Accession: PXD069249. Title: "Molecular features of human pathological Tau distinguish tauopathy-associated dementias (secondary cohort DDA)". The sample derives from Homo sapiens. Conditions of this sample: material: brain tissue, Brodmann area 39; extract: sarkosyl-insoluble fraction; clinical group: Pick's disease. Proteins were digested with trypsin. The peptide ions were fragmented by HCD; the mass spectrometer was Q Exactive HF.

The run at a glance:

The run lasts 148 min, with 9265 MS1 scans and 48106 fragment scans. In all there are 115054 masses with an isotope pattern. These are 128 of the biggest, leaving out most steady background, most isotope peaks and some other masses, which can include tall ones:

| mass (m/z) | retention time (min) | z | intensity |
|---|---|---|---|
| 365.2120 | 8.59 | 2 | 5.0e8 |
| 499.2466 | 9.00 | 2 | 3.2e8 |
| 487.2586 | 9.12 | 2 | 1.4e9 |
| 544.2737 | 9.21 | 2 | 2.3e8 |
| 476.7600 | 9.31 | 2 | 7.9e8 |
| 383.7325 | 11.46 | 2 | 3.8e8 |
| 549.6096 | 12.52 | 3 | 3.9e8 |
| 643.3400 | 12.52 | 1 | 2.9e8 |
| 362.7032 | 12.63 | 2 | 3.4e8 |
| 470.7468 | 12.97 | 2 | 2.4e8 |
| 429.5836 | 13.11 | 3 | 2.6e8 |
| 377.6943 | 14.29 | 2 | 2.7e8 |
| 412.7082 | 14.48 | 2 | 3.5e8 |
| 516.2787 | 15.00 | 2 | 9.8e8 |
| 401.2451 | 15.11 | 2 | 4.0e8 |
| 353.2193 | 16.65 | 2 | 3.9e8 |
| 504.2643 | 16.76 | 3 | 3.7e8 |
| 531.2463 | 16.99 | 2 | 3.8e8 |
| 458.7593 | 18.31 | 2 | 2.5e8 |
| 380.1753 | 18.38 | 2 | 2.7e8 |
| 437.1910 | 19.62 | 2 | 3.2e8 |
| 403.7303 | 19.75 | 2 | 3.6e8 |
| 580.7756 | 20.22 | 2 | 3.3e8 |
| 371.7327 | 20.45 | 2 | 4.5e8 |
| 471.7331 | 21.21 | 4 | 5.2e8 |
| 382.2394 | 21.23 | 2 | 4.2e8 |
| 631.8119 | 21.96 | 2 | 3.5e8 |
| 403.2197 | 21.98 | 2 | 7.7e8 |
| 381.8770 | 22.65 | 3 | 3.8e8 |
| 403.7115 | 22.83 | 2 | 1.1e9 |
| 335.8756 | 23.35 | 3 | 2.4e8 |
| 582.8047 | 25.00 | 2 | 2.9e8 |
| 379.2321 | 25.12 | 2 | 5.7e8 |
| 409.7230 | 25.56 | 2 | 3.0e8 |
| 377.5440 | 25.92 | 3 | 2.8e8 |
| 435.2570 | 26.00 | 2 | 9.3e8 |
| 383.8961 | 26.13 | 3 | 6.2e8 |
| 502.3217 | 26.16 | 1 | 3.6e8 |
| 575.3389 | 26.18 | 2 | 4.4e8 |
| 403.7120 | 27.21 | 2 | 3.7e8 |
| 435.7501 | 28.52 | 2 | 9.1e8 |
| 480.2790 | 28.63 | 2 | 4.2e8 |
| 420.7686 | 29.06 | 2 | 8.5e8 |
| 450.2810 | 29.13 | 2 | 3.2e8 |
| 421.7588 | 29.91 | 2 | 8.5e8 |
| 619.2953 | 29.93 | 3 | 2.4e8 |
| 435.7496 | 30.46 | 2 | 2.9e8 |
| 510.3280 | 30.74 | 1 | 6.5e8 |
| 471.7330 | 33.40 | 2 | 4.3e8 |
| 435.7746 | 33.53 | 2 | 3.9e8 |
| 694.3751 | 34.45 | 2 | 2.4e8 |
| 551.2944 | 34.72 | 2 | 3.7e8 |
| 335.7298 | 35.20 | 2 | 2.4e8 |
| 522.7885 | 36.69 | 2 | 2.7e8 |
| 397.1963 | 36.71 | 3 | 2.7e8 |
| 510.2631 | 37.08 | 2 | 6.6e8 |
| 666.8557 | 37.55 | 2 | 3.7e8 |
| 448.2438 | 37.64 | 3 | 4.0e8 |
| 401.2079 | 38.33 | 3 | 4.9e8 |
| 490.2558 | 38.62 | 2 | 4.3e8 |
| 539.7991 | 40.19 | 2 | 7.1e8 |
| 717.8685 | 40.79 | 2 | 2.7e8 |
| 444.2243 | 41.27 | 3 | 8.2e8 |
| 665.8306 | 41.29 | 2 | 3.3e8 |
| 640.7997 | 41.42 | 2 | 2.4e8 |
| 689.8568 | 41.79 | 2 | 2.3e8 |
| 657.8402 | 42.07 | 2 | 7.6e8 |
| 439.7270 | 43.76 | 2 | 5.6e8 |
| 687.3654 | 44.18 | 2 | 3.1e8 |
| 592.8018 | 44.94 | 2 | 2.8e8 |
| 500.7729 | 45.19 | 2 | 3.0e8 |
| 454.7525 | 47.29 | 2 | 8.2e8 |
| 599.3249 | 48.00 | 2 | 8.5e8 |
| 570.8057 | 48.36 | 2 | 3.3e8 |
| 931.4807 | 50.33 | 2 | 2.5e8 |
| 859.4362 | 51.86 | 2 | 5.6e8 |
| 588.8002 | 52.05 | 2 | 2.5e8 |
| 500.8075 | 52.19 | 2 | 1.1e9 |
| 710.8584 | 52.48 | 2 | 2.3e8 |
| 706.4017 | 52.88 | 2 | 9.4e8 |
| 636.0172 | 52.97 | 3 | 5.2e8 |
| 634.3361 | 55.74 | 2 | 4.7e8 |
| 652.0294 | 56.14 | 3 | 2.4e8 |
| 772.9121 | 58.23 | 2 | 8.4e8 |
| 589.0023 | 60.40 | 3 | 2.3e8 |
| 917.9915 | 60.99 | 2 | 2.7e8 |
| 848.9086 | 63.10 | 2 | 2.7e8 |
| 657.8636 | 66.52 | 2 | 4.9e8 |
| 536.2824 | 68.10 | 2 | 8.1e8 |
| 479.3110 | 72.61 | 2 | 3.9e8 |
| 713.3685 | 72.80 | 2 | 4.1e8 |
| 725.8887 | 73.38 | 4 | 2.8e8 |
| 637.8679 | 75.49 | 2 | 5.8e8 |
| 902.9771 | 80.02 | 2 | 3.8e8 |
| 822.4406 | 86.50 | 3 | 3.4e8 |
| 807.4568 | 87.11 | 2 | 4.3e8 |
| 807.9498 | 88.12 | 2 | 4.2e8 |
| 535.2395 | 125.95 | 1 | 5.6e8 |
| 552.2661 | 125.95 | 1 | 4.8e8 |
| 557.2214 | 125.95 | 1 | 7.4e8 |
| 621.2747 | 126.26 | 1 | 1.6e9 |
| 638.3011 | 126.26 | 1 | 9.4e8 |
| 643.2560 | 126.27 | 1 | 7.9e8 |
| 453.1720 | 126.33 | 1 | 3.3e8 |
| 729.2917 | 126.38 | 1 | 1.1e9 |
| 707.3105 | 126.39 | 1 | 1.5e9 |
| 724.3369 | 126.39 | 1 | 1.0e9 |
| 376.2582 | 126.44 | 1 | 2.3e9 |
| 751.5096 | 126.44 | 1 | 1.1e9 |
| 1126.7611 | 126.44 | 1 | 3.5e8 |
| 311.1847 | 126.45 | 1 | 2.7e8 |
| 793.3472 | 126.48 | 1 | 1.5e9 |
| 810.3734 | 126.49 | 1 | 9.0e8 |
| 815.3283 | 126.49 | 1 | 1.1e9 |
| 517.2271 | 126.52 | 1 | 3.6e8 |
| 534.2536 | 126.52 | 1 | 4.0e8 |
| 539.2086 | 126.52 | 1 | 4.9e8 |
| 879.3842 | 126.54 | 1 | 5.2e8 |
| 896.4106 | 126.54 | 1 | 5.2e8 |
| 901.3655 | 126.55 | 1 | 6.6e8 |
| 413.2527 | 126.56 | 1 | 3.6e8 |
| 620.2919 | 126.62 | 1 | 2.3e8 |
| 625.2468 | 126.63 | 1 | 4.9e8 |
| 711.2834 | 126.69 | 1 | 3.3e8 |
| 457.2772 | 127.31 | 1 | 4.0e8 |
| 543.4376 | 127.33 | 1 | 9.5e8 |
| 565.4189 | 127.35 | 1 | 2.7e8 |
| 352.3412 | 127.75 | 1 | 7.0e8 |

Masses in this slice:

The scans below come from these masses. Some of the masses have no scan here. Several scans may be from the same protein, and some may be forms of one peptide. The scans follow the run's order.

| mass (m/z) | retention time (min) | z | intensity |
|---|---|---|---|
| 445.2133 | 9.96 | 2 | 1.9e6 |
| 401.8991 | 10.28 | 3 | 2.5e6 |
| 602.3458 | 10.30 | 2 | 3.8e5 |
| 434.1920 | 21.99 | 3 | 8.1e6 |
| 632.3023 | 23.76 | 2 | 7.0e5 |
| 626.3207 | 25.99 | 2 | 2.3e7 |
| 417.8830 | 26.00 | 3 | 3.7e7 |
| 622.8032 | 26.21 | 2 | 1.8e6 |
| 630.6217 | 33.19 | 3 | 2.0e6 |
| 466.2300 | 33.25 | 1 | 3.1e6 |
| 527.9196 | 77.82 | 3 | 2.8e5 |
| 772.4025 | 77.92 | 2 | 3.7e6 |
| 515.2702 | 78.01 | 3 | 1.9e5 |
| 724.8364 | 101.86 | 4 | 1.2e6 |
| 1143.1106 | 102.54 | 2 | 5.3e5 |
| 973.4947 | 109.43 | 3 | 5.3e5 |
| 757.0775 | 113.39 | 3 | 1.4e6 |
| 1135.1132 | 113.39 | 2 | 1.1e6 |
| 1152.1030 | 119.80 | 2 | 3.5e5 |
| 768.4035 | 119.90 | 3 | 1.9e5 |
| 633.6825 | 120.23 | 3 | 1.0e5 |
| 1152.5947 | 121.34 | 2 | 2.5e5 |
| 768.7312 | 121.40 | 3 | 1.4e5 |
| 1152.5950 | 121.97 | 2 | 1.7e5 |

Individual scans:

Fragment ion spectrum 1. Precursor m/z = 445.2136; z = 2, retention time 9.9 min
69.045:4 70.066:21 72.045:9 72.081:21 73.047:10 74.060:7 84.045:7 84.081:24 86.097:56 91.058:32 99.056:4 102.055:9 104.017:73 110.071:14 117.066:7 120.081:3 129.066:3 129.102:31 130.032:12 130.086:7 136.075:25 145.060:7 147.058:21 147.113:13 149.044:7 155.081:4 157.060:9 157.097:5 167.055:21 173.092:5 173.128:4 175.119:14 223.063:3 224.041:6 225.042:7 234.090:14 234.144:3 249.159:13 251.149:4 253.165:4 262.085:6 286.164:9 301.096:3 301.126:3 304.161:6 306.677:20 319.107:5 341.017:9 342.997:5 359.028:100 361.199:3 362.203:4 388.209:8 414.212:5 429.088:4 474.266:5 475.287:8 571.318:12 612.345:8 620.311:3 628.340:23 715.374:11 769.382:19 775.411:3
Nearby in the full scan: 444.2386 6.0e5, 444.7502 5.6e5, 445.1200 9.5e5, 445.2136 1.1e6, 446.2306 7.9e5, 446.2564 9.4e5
Peak annotations: y1+ +R (175.119), y2+ +E (304.161), y4+ +GL (474.266), y5+ +P (571.318), y5++ (286.164), y6+ +G (628.340), y7+ +S (715.374), b2+ +C[+71.0371]S (262.085), b3+ +G (319.107), b3-H2O+ (301.096), a1+ (147.058), a2+ (234.090), P immonium (70.066), E-H2O immonium (84.045), L/I immonium (86.097), E immonium (102.055)
Interpretation: C[+71.0371]SGPGLER (0.99)
Source protein: Filamin-A (FLNA, P21333)

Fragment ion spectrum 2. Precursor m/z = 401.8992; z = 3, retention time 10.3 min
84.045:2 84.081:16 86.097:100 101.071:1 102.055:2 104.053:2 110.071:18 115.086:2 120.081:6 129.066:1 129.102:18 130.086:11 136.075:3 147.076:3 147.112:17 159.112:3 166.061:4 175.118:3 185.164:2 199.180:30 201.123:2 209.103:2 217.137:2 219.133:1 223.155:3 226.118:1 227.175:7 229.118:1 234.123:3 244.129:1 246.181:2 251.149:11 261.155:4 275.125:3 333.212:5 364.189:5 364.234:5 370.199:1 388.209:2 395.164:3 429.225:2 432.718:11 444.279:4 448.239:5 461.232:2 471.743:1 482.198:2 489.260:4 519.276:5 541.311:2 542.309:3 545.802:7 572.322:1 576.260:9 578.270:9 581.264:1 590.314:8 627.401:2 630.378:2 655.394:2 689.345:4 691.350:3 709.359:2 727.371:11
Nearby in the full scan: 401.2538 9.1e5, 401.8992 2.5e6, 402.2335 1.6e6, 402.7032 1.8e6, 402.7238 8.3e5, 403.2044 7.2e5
Peak annotations: y1+ +K (147.112), y2+ +V (246.181), y3+ +S (333.212), y4+ +N[+0.9840] (448.239), y5+ +A (519.276), y6+ +A (590.314), y7+ +H (727.371), y7++ (364.189), y8++ +H (432.718), y9++ +L (489.260), y10++ +L (545.802), b2+ +IL (227.175), y1-H2O+ (129.102), y1-NH3+ (130.086), y7-H2O+ (709.359), a2+ (199.180), internal HA (209.103), internal LH-CO (223.155), internal LH (251.149), internal HH (275.125), internal LLH (364.234), internal LHH (388.209), internal HAAN[+0.9840] (395.164), K-NH3 immonium (84.081), L/I immonium (86.097), H immonium (110.071)
Interpretation: ILLHHAAN[+0.9840]SVK (0.99)
Source protein: Succinate-semialdehyde dehydrogenase, mitochondrial (ALDH5A1, P51649)

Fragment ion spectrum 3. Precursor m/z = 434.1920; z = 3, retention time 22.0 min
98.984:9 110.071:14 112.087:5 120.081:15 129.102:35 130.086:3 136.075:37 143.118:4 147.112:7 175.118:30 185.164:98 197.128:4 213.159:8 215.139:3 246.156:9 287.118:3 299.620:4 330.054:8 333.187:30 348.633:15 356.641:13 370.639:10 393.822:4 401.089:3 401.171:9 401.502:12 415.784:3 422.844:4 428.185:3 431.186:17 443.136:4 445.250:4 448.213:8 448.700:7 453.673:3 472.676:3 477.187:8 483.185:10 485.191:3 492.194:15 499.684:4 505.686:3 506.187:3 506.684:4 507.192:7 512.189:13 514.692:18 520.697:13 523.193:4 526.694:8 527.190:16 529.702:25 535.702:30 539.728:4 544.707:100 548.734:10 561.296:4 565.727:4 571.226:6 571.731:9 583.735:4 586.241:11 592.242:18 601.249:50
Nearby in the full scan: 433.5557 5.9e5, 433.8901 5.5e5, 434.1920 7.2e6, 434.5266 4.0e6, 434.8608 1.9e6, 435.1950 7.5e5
Peak annotations: nothing assigned
Interpretation: no reliable match

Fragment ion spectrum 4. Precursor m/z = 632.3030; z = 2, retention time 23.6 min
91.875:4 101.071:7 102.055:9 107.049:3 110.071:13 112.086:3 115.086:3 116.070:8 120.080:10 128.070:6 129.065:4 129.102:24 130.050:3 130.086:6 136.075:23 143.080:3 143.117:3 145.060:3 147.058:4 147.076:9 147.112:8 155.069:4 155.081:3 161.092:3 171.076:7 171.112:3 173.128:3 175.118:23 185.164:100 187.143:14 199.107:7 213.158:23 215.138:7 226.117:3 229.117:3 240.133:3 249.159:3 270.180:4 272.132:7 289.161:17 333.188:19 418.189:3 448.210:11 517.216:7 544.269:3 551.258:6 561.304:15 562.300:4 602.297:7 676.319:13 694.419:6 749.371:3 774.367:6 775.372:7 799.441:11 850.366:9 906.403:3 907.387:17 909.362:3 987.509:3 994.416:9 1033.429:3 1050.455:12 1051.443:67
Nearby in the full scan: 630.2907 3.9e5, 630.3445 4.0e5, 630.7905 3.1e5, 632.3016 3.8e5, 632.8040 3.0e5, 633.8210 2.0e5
Peak annotations: y1+ +R (175.118), y3+ +SA (333.188), y4+ +D (448.210), y5+ +L (561.304), y6+ +N[+0.9840] (676.319), y7+ +C[+71.0371] (850.366), y8+ +G (907.387), y9+ +S (994.416), y10+ +G (1051.443), b2+ +VI (213.158), b3+ +G (270.180), y5-NH3+ (544.269), y10-H2O+ (1033.429), y10-H2O++ (517.216), a2+ (185.164), internal IG-CO (143.117), internal GS (145.060), internal IG (171.112), internal N[+0.9840]L (229.117), R-NH3 immonium (112.086)
Interpretation: VIGSGC[+71.0371]N[+0.9840]LDSAR (0.99)
Source protein: L-lactate dehydrogenase A chain (LDHA, P00338) (or a close relative)

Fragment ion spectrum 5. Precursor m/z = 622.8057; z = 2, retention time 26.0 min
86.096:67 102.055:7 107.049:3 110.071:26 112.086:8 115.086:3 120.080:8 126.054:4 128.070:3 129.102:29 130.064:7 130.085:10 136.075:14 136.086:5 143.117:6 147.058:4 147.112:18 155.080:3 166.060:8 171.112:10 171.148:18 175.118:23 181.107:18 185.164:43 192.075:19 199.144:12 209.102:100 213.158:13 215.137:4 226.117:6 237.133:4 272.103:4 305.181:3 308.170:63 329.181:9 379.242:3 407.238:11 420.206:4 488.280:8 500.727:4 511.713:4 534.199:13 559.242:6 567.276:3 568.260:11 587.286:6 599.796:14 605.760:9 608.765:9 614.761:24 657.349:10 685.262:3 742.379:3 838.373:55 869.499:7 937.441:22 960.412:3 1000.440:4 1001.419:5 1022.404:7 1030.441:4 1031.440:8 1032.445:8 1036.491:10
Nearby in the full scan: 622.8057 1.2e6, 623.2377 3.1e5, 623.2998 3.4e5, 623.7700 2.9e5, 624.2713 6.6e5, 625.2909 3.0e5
Peak annotations: y1+ +K (147.112), y3+ +AS (305.181), y4+ +D (420.206), y5+ +F (567.276), y7+ +PC[+71.0371] (838.373), y8+ +V (937.441), y10++ +HV (587.286), b2+ +AH (209.102), b3+ +V (308.170), b4+ +V (407.238), y1-H2O+ (129.102), y1-NH3+ (130.085), a2+ (181.107), a4+ (379.242), internal VV-CO (171.148), internal VV (199.144), internal HV (237.133), internal PC[+71.0371] (272.103), internal PC[+71.0371]FD (534.199), H immonium (110.071), F immonium (120.080)
Interpretation: AHVVPC[+71.0371]FDASK (0.99)
Source protein: Filamin-A (FLNA, P21333)

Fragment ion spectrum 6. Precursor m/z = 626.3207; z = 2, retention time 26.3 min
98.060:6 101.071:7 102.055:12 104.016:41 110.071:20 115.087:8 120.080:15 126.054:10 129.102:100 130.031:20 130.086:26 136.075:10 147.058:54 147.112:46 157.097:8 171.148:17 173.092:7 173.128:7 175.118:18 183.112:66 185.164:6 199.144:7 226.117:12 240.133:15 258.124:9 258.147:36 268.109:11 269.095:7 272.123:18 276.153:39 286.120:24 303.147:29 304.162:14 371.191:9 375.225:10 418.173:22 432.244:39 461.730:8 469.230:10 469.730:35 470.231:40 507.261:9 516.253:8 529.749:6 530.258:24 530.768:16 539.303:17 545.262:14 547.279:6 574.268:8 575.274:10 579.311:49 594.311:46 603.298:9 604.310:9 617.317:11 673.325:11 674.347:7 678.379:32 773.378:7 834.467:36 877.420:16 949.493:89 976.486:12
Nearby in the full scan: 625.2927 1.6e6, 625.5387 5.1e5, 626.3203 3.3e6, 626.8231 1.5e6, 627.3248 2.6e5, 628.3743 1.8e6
Peak annotations: y1+ +K (147.112), y2+ +E (276.153), y3+ +V (375.225), y4+ +G (432.244), y5+ +F (579.311), y6+ +V (678.379), y8+ +GV (834.467), y9+ +D (949.493), y10++ +K (539.303), b2+ +C[+71.0371]K (303.147), b3+ +D (418.173), b5+ +GV (574.268), b6+ +V (673.325), b8+ +FG (877.420), b9+ +V (976.486), y1-H2O+ (129.102), y1-NH3+ (130.086), y2-H2O+ (258.147), b2-NH3+ (286.120), a1+ (147.058), precursor-H2O++ (617.317), internal GV (157.097), internal VV-CO (171.148), internal VV (199.144), internal DGV (272.123), internal VFG (304.162), internal DGVV (371.191), E immonium (102.055), F immonium (120.080)
Interpretation: C[+71.0371]KDGVVFGVEK (0.90)
Source protein: Proteasome subunit alpha type-3 (PSMA3, P25788)

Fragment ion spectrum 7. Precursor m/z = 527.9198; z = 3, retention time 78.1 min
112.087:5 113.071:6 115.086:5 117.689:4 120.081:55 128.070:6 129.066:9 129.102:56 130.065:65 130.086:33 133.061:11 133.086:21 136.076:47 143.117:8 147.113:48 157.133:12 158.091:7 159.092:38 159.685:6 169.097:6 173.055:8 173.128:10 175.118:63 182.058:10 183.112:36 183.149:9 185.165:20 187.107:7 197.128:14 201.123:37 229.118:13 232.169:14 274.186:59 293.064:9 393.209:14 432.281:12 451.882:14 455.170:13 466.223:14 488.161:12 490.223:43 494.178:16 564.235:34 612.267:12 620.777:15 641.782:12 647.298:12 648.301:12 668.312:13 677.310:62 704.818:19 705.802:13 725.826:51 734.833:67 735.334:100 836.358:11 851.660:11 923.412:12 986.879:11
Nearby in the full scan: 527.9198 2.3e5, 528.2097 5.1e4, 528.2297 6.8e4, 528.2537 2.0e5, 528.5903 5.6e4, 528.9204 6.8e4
Peak annotations: y1+ +R (175.118), y2+ +V (274.186), y9++ (564.235), y10++ +I (620.777), y11+++ +L (451.882), y12++ +D (734.833), y12+++ (490.223), b2+ +LD (229.118), y1-NH3+ (158.091), y10-NH3++ (612.267), y11-H2O++ (668.312), y12-H2O++ (725.826), a2+ (201.123), R-NH3 immonium (112.087), y12++ iso1 (735.334)
Interpretation: LDLIAQQMMPEVR with a calcium ion in place of two protons (+37.947 Da) (unlocalised) (0.90)
Source protein: V-type proton ATPase subunit E 1 (ATP6V1E1, P36543)

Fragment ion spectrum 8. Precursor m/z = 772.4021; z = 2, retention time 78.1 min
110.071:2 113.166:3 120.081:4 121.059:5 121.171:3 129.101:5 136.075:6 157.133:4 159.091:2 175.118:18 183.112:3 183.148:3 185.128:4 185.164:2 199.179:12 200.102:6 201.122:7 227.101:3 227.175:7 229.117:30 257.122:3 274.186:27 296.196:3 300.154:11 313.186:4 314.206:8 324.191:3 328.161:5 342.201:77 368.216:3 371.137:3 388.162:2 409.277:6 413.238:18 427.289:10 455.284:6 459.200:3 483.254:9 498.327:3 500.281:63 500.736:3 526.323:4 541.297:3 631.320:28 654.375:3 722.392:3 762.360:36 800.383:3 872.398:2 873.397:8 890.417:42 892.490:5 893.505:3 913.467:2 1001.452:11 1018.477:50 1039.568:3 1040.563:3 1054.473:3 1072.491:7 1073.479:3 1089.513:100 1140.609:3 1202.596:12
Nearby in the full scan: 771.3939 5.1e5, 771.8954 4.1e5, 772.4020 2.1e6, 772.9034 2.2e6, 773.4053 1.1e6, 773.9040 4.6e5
Relative to scan 7, this peptide measures about 37.95 Da lighter. The peaks in common include that scan's b2+, y1+ and y2+.
Peak annotations: y1+ +R (175.118), y2+ +V (274.186), y4+ +PE (500.281), y5+ +M (631.320), y6+ +M (762.360), y7+ +Q (890.417), y8+ +Q (1018.477), y9+ +A (1089.513), y10+ +I (1202.596), b2+ +LD (229.117), b3+ +L (342.201), b4+ +I (455.284), b5+ +A (526.323), b6+ +Q (654.375), y4-NH3+ (483.254), y7-NH3+ (873.397), y8-NH3+ (1001.452), y8-H2O++ (500.736), y9-NH3+ (1072.491), b3-H2O+ (324.191), a2+ (201.122), a3+ (314.206), a4+ (427.289), a5+ (498.327), internal IA-CO (157.133), internal IA (185.128), internal LI-CO (199.179), internal AQ (200.102), internal PE (227.101), internal LI (227.175), internal QQ (257.122), internal IAQ (313.186), internal AQQ (328.161), internal QQM (388.162), internal DLIA (413.238), internal AQQM (459.200)
Interpretation: LDLIAQQMMPEVR (0.99)
Source protein: V-type proton ATPase subunit E 1 (ATP6V1E1, P36543)

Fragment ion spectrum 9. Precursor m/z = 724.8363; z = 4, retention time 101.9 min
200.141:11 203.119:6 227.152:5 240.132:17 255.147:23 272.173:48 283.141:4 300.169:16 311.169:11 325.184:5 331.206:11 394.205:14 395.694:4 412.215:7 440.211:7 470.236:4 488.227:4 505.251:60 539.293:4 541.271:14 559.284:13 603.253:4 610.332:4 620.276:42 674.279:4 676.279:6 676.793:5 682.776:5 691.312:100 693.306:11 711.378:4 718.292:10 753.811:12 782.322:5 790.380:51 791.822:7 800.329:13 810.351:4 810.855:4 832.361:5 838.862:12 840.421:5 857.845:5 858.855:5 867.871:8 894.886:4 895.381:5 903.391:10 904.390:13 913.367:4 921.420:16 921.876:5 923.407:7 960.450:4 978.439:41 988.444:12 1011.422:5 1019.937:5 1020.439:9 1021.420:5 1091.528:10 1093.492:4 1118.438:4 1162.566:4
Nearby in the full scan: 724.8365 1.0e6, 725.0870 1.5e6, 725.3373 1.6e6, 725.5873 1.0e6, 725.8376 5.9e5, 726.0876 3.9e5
Peak annotations: y3+ +GVR (331.206), y4+ +C[+71.0371] (505.251), y5+ +D (620.276), y6+ +A (691.312), y7+ +V (790.380), y7++ (395.694), y8+ +M (921.420), y9+ +G (978.439), y10+ +L (1091.528), y11+ +A (1162.566), y18++ (921.876), y20++ +PV (1019.937), b2+ +WL (300.169), b5+ +PAA (539.293), b6+ +A (610.332), b7+ +T (711.378), y4-NH3+ (488.227), y5-NH3+ (603.253), y6-NH3+ (674.279), y8-NH3+ (904.390), y18-NH3++ (913.367), y20-NH3++ (1011.422), a2+ (272.173), internal PAA (240.132), internal PAAA (311.169), internal PVQ (325.184), internal PAAAT (412.215), internal PAAATF (559.284), y20++ iso1 (1020.439)
Interpretation: WLPAAATFPVQDP[+15.9949]ASGAALGMVADC[+71.0371]GVR with a calcium ion in place of two protons (+37.947 Da); the site is not settled (0.35); else WLPAAATFP[+15.9949]VQDPASGAALGMVADC[+71.0371]GVR + a calcium ion in place of two protons (+37.947 Da) (site open) (0.05)
The fragments leave the site open.
Source protein: Succinate-semialdehyde dehydrogenase, mitochondrial (ALDH5A1, P51649), if the peptide is right

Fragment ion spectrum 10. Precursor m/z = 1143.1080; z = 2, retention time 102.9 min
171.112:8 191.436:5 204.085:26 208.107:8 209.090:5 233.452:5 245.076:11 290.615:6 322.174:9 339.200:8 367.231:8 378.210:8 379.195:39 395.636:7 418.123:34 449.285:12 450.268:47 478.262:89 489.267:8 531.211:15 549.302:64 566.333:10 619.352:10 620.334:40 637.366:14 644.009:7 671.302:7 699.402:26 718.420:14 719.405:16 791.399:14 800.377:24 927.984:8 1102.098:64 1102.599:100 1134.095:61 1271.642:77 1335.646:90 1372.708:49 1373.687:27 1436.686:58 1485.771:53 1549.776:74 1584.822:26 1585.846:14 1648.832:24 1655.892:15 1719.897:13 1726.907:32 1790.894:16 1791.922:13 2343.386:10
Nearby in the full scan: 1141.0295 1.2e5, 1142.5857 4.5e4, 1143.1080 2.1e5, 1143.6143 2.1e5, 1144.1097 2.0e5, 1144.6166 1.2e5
Peak annotations: y7+ (791.399), y11+ (1335.646), y12+ +T (1436.686), y13+ +I (1549.776), y14+ +V (1648.832), y15+ +A (1719.897), y16+ +A (1790.894), b3+ +QPI (339.200), b6+ +GVA (566.333), b7+ +A (637.366), y11-CH4SO+ (1271.642), y13-CH4SO+ (1485.771), y16-CH4SO+ (1726.907), b2-H2O+ (208.107), b2-NH3+ (209.090), b3-NH3+ (322.174), b4-H2O+ (378.210), b4-NH3+ (379.195), b5-NH3+ (478.262), b6-NH3+ (549.302), b7-H2O+ (619.352), b7-NH3+ (620.334), b8-H2O+ (718.420), b8-NH3+ (719.405), precursor-H2O++ (1134.095), internal IG (171.112), internal PIGV (367.231)
Interpretation: QPIGVAAVITPWNFPSAM[+15.9949]ITR (0.90)
Source protein: Succinate-semialdehyde dehydrogenase, mitochondrial (ALDH5A1, P51649)

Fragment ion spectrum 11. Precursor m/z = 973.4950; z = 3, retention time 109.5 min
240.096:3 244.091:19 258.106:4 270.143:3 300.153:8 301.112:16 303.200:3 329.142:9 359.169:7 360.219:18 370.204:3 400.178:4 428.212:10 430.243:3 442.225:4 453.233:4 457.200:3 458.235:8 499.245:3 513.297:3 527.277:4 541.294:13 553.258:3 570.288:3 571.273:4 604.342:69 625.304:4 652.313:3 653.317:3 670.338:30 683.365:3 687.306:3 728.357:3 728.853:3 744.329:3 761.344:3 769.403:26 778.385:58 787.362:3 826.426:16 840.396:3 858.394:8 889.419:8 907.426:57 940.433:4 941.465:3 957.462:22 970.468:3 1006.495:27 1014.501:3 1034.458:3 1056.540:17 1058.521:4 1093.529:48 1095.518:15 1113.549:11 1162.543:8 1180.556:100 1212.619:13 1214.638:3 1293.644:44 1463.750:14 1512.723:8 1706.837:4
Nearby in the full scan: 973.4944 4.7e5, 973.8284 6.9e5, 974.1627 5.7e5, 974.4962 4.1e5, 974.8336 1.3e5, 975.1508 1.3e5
Peak annotations: y3+ +GVK (303.200), y4+ +G (360.219), y6+ +PF (604.342), y7+ +C[+71.0371] (778.385), y8+ +E (907.426), y9+ +V (1006.495), y10+ +S (1093.529), y11+ +S (1180.556), y12+ +I (1293.644), y14+ +GL (1463.750), y16+ +NE (1706.837), b3+ +VAE (300.153), b4+ +Q (428.212), b5+ +L (541.294), b6+ +E (670.338), b7+ +V (769.403), b8+ +G (826.426), b9+ +M (957.462), b10+ +V (1056.540), b11+ +G (1113.549), b12+ +V (1212.619), b15+ +NEG (1512.723), y8-H2O+ (889.419), y11-H2O+ (1162.543), b6-NH3+ (653.317), b9-NH3+ (940.433), a5+ (513.297), internal EQ-H2O (240.096), internal NE (244.091), internal EQ (258.106), internal NEG (301.112), internal AEQ (329.142), internal PFGG (359.169), internal VGVN (370.204), internal GVNE (400.178), internal AEQL (442.225), internal PFGGV (458.235)
Interpretation: VAEQLEVGMVGVNEGLISSVEC[+71.0371]PFGGVK (0.99)
Source protein: Succinate-semialdehyde dehydrogenase, mitochondrial (ALDH5A1, P51649)

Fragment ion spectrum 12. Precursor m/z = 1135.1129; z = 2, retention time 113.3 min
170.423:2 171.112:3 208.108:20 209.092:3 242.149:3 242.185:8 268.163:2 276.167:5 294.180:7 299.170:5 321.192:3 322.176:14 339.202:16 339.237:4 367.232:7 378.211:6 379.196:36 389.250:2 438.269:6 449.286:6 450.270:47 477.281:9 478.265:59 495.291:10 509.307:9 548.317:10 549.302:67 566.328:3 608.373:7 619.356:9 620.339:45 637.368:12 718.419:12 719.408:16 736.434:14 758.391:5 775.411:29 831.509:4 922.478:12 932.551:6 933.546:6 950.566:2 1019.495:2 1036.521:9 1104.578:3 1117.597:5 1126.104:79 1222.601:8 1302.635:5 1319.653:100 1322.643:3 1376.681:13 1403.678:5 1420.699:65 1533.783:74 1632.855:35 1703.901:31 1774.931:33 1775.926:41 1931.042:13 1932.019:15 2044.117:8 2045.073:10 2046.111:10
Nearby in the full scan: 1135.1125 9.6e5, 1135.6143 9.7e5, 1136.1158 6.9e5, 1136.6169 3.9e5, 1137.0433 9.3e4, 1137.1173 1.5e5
Relative to scan 10, the neutral mass is about 15.99 Da lighter. Shared peaks include scan 10's b3+, b6+ and b7+. Shifted by that mass: that scan's y7+ to 775.411, y11+ to 1319.653, y12+ to 1420.699, y13+ to 1533.783, y14+ to 1632.855.
Peak annotations: y2+ +TR (276.167), y3+ +I (389.250), y7+ (775.411), y8+ +F (922.478), y9+ +N (1036.521), y10+ +W (1222.601), y11+ +P (1319.653), y12+ +T (1420.699), y13+ +I (1533.783), y14+ +V (1632.855), y15+ +A (1703.901), y16+ +A (1774.931), y19+ +IGV (2044.117), b3+ +QPI (339.202), b5+ +GV (495.291), b6+ +A (566.328), b7+ +A (637.368), b8+ +V (736.434), b10+ +IT (950.566), y7-NH3+ (758.391), y9-NH3+ (1019.495), y11-NH3+ (1302.635), y12-NH3+ (1403.678), b2-H2O+ (208.108), b2-NH3+ (209.092), b3-H2O+ (321.192), b3-NH3+ (322.176), b4-H2O+ (378.211), b4-NH3+ (379.196), b5-H2O+ (477.281), b5-NH3+ (478.265), b6-H2O+ (548.317), b6-NH3+ (549.302), b7-H2O+ (619.356), b7-NH3+ (620.339), b8-H2O+ (718.419), b8-NH3+ (719.408), b9-H2O+ (831.509), b10-H2O+ (932.551), b10-NH3+ (933.546), precursor-H2O++ (1126.104), internal IG (171.112), internal VAA (242.149), internal PIG (268.163), internal GVAA (299.170), internal PIGV (367.232), internal PIGVA (438.269), internal PIGVAA (509.307), y16+ iso1 (1775.926)
Interpretation: QPIGVAAVITPWNFPSAMITR (0.99)
Source protein: Succinate-semialdehyde dehydrogenase, mitochondrial (ALDH5A1, P51649)

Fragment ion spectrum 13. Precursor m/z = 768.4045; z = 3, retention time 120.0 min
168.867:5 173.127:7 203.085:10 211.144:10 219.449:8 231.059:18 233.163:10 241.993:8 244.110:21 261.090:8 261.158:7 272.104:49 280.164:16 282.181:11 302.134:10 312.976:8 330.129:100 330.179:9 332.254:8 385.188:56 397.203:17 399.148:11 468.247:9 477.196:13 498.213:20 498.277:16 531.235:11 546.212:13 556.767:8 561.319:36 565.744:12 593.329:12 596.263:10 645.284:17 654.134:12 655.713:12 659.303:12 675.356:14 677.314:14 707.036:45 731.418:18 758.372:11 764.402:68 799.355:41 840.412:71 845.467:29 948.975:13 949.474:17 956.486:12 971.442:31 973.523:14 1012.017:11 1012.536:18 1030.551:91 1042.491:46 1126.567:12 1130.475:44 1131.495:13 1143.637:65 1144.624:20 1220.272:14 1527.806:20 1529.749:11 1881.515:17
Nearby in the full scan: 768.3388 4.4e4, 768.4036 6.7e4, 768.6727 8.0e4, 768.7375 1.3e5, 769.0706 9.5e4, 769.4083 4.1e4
Peak annotations: y5+ (561.319), y7+ +GI (731.418), y8+ +N (845.467), y9+ +Q (973.523), y10+ +G (1030.551), y11+ +L (1143.637), y14+ +PC[+71.0371]I (1527.806), y14++ (764.402), b2+ +DD (231.059), b3+ +V (330.129), b4+ +F (477.196), b6+ +LS (677.314), y9-NH3+ (956.486), y10-H2O+ (1012.536), b6-H2O+ (659.303), b7-H2O+ (758.372), a3+ (302.134), internal PC[+71.0371]I (385.188)
Interpretation: DDVFLSVPC[+71.0371]ILGQNGISDLVK (0.99)
Source protein: L-lactate dehydrogenase A chain (LDHA, P00338)
Likely co-fragmented peptide: ASSHSTDLMEAMAMGSVEASYK [z=3] - y3+ (397.203), b8+ (799.355), y9+ (971.442), b11+ (1130.475)

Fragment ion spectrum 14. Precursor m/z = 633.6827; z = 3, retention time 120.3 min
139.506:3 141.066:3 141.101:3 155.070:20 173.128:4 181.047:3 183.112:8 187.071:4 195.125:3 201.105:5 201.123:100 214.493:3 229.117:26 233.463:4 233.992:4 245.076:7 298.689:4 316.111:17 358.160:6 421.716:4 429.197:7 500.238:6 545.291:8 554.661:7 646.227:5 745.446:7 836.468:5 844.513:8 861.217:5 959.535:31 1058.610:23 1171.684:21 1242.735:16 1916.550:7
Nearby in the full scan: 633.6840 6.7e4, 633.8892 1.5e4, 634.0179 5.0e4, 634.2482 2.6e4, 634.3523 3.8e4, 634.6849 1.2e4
Peak annotations: y6+ (745.446), y7+ +V (844.513), y8+ +D (959.535), y9+ +V (1058.610), y10+ +L (1171.684), y11+ +A (1242.735), b2+ +DL (229.117), a2+ (201.123), internal AD (187.071), internal DE (245.076), internal ADE (316.111), internal DEL (358.160), internal LADE (429.197)
Interpretation: DLADELALVDVIEDKLK (0.90)
Source protein: L-lactate dehydrogenase A chain (LDHA, P00338)

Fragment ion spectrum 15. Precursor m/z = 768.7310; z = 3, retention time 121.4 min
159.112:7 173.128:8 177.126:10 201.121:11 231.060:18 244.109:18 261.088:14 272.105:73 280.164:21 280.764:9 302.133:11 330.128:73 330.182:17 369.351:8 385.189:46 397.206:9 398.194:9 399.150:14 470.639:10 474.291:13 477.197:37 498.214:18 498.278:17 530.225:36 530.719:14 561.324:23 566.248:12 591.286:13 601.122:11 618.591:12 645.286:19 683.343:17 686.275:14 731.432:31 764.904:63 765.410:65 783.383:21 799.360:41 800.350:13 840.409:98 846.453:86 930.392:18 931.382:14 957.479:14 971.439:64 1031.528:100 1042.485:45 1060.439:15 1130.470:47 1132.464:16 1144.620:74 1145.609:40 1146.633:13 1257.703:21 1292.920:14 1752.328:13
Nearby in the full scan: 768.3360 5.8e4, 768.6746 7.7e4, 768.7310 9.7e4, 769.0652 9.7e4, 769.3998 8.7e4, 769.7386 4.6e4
Against scan 13, this peptide measures about 0.98 Da heavier. The peaks in common include scan 13's b2+, b3+, b4+, y5+ and y7+. Shifted by that mass, divided by the ion's charge: scan 13's y8+ to 846.453, y10+ to 1031.528, y11+ to 1144.620, y14++ to 764.904.
Peak annotations: y4+ (474.291), y5+ +S (561.324), y7+ +GI (731.432), y8+ +N[+0.9840] (846.453), y10+ +GQ (1031.528), y11+ +L (1144.620), y12+ +I (1257.703), y14++ +PC[+71.0371] (764.904), b2+ +DD (231.060), b3+ +V (330.128), b4+ +F (477.197), y9-NH3+ (957.479), a3+ (302.133), internal PC[+71.0371]I (385.189), y14++ iso1 (765.410)
Interpretation: DDVFLSVPC[+71.0371]ILGQN[+0.9840]GISDLVK (0.99)
Source protein: L-lactate dehydrogenase A chain (LDHA, P00338)

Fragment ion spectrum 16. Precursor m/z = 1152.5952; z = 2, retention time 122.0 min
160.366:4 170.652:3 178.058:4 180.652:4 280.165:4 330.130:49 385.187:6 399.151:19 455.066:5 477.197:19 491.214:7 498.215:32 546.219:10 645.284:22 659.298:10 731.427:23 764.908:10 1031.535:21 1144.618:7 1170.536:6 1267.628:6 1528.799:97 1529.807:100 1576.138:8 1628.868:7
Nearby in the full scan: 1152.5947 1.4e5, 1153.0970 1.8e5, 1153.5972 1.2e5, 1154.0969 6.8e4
Same neutral mass as scan 15, in a different charge state. Recurring here: that scan's b3+, b4+, y7+, y10+, y11+ and y14++.
Peak annotations: y7+ (731.427), y10+ +GQN[+0.9840] (1031.535), y11+ +L (1144.618), y14+ +PC[+71.0371]I (1528.799), y14++ (764.908), b3+ +DDV (330.130), b4+ +F (477.197), b6-H2O+ (659.298), internal PC[+71.0371]I (385.187), y14+ iso1 (1529.807)
Interpretation: DDVFLSVPC[+71.0371]ILGQN[+0.9840]GISDLVK (0.90)
Source protein: L-lactate dehydrogenase A chain (LDHA, P00338)

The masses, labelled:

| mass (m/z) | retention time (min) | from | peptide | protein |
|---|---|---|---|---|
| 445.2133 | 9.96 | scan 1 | C[+71.0371]SGPGLER | FLNA |
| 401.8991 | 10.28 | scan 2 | ILLHHAAN[+0.9840]SVK | ALDH5A1 |
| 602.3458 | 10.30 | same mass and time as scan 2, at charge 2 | ILLHHAAN[+0.9840]SVK | ALDH5A1 |
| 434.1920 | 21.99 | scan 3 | no label | - |
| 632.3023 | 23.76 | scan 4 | VIGSGC[+71.0371]N[+0.9840]LDSAR | LDHA (or a close relative) |
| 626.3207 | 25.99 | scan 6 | C[+71.0371]KDGVVFGVEK | PSMA3 |
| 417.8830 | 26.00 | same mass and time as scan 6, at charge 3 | C[+71.0371]KDGVVFGVEK | PSMA3 |
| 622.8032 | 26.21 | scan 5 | AHVVPC[+71.0371]FDASK | FLNA |
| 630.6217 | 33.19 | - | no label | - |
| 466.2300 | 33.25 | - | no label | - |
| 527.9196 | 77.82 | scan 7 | LDLIAQQMMPEVR plus a calcium ion in place of two protons (+37.947 Da), site not determined | ATP6V1E1 |
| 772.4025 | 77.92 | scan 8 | LDLIAQQMMPEVR | ATP6V1E1 |
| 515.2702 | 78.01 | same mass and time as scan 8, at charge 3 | LDLIAQQMMPEVR | ATP6V1E1 |
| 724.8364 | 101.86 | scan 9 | WLPAAATFPVQDP[+15.9949]ASGAALGMVADC[+71.0371]GVR plus a calcium ion in place of two protons (+37.947 Da), site not determined (only a guess) | ALDH5A1, if the peptide is right |
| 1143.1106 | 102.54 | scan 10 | QPIGVAAVITPWNFPSAM[+15.9949]ITR | ALDH5A1 |
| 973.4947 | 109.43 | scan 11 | VAEQLEVGMVGVNEGLISSVEC[+71.0371]PFGGVK | ALDH5A1 |
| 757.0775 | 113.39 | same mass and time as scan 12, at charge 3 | QPIGVAAVITPWNFPSAMITR | ALDH5A1 |
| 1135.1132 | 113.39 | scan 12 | QPIGVAAVITPWNFPSAMITR | ALDH5A1 |
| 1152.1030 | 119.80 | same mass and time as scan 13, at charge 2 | DDVFLSVPC[+71.0371]ILGQNGISDLVK | LDHA |
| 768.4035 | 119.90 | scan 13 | DDVFLSVPC[+71.0371]ILGQNGISDLVK | LDHA |
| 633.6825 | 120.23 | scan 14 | DLADELALVDVIEDKLK | LDHA |
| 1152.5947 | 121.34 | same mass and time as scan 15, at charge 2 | DDVFLSVPC[+71.0371]ILGQN[+0.9840]GISDLVK | LDHA |
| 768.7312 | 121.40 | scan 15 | DDVFLSVPC[+71.0371]ILGQN[+0.9840]GISDLVK | LDHA |
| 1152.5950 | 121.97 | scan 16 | DDVFLSVPC[+71.0371]ILGQN[+0.9840]GISDLVK | LDHA |

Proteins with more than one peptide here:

- Scans 1 and 5: 2 peptides of Filamin-A (FLNA, P21333). These scans cover residues 1152-1162 and 1165-1172 of its 2647 residues.
- Scans 2, 10, 11 and 12: 3 peptides of Succinate-semialdehyde dehydrogenase, mitochondrial (ALDH5A1, P51649). These scans cover residues 193-213, 291-301 and 481-508 of its 535 residues. Scan 9 may belong here too.
- Scans 4, 13, 14, 15 and 16: 3 peptides of L-lactate dehydrogenase A chain (LDHA, P00338). These scans cover residues 43-59, 158-169 and 285-305 of its 332 residues. 1 of the peptides could also come from a close relative.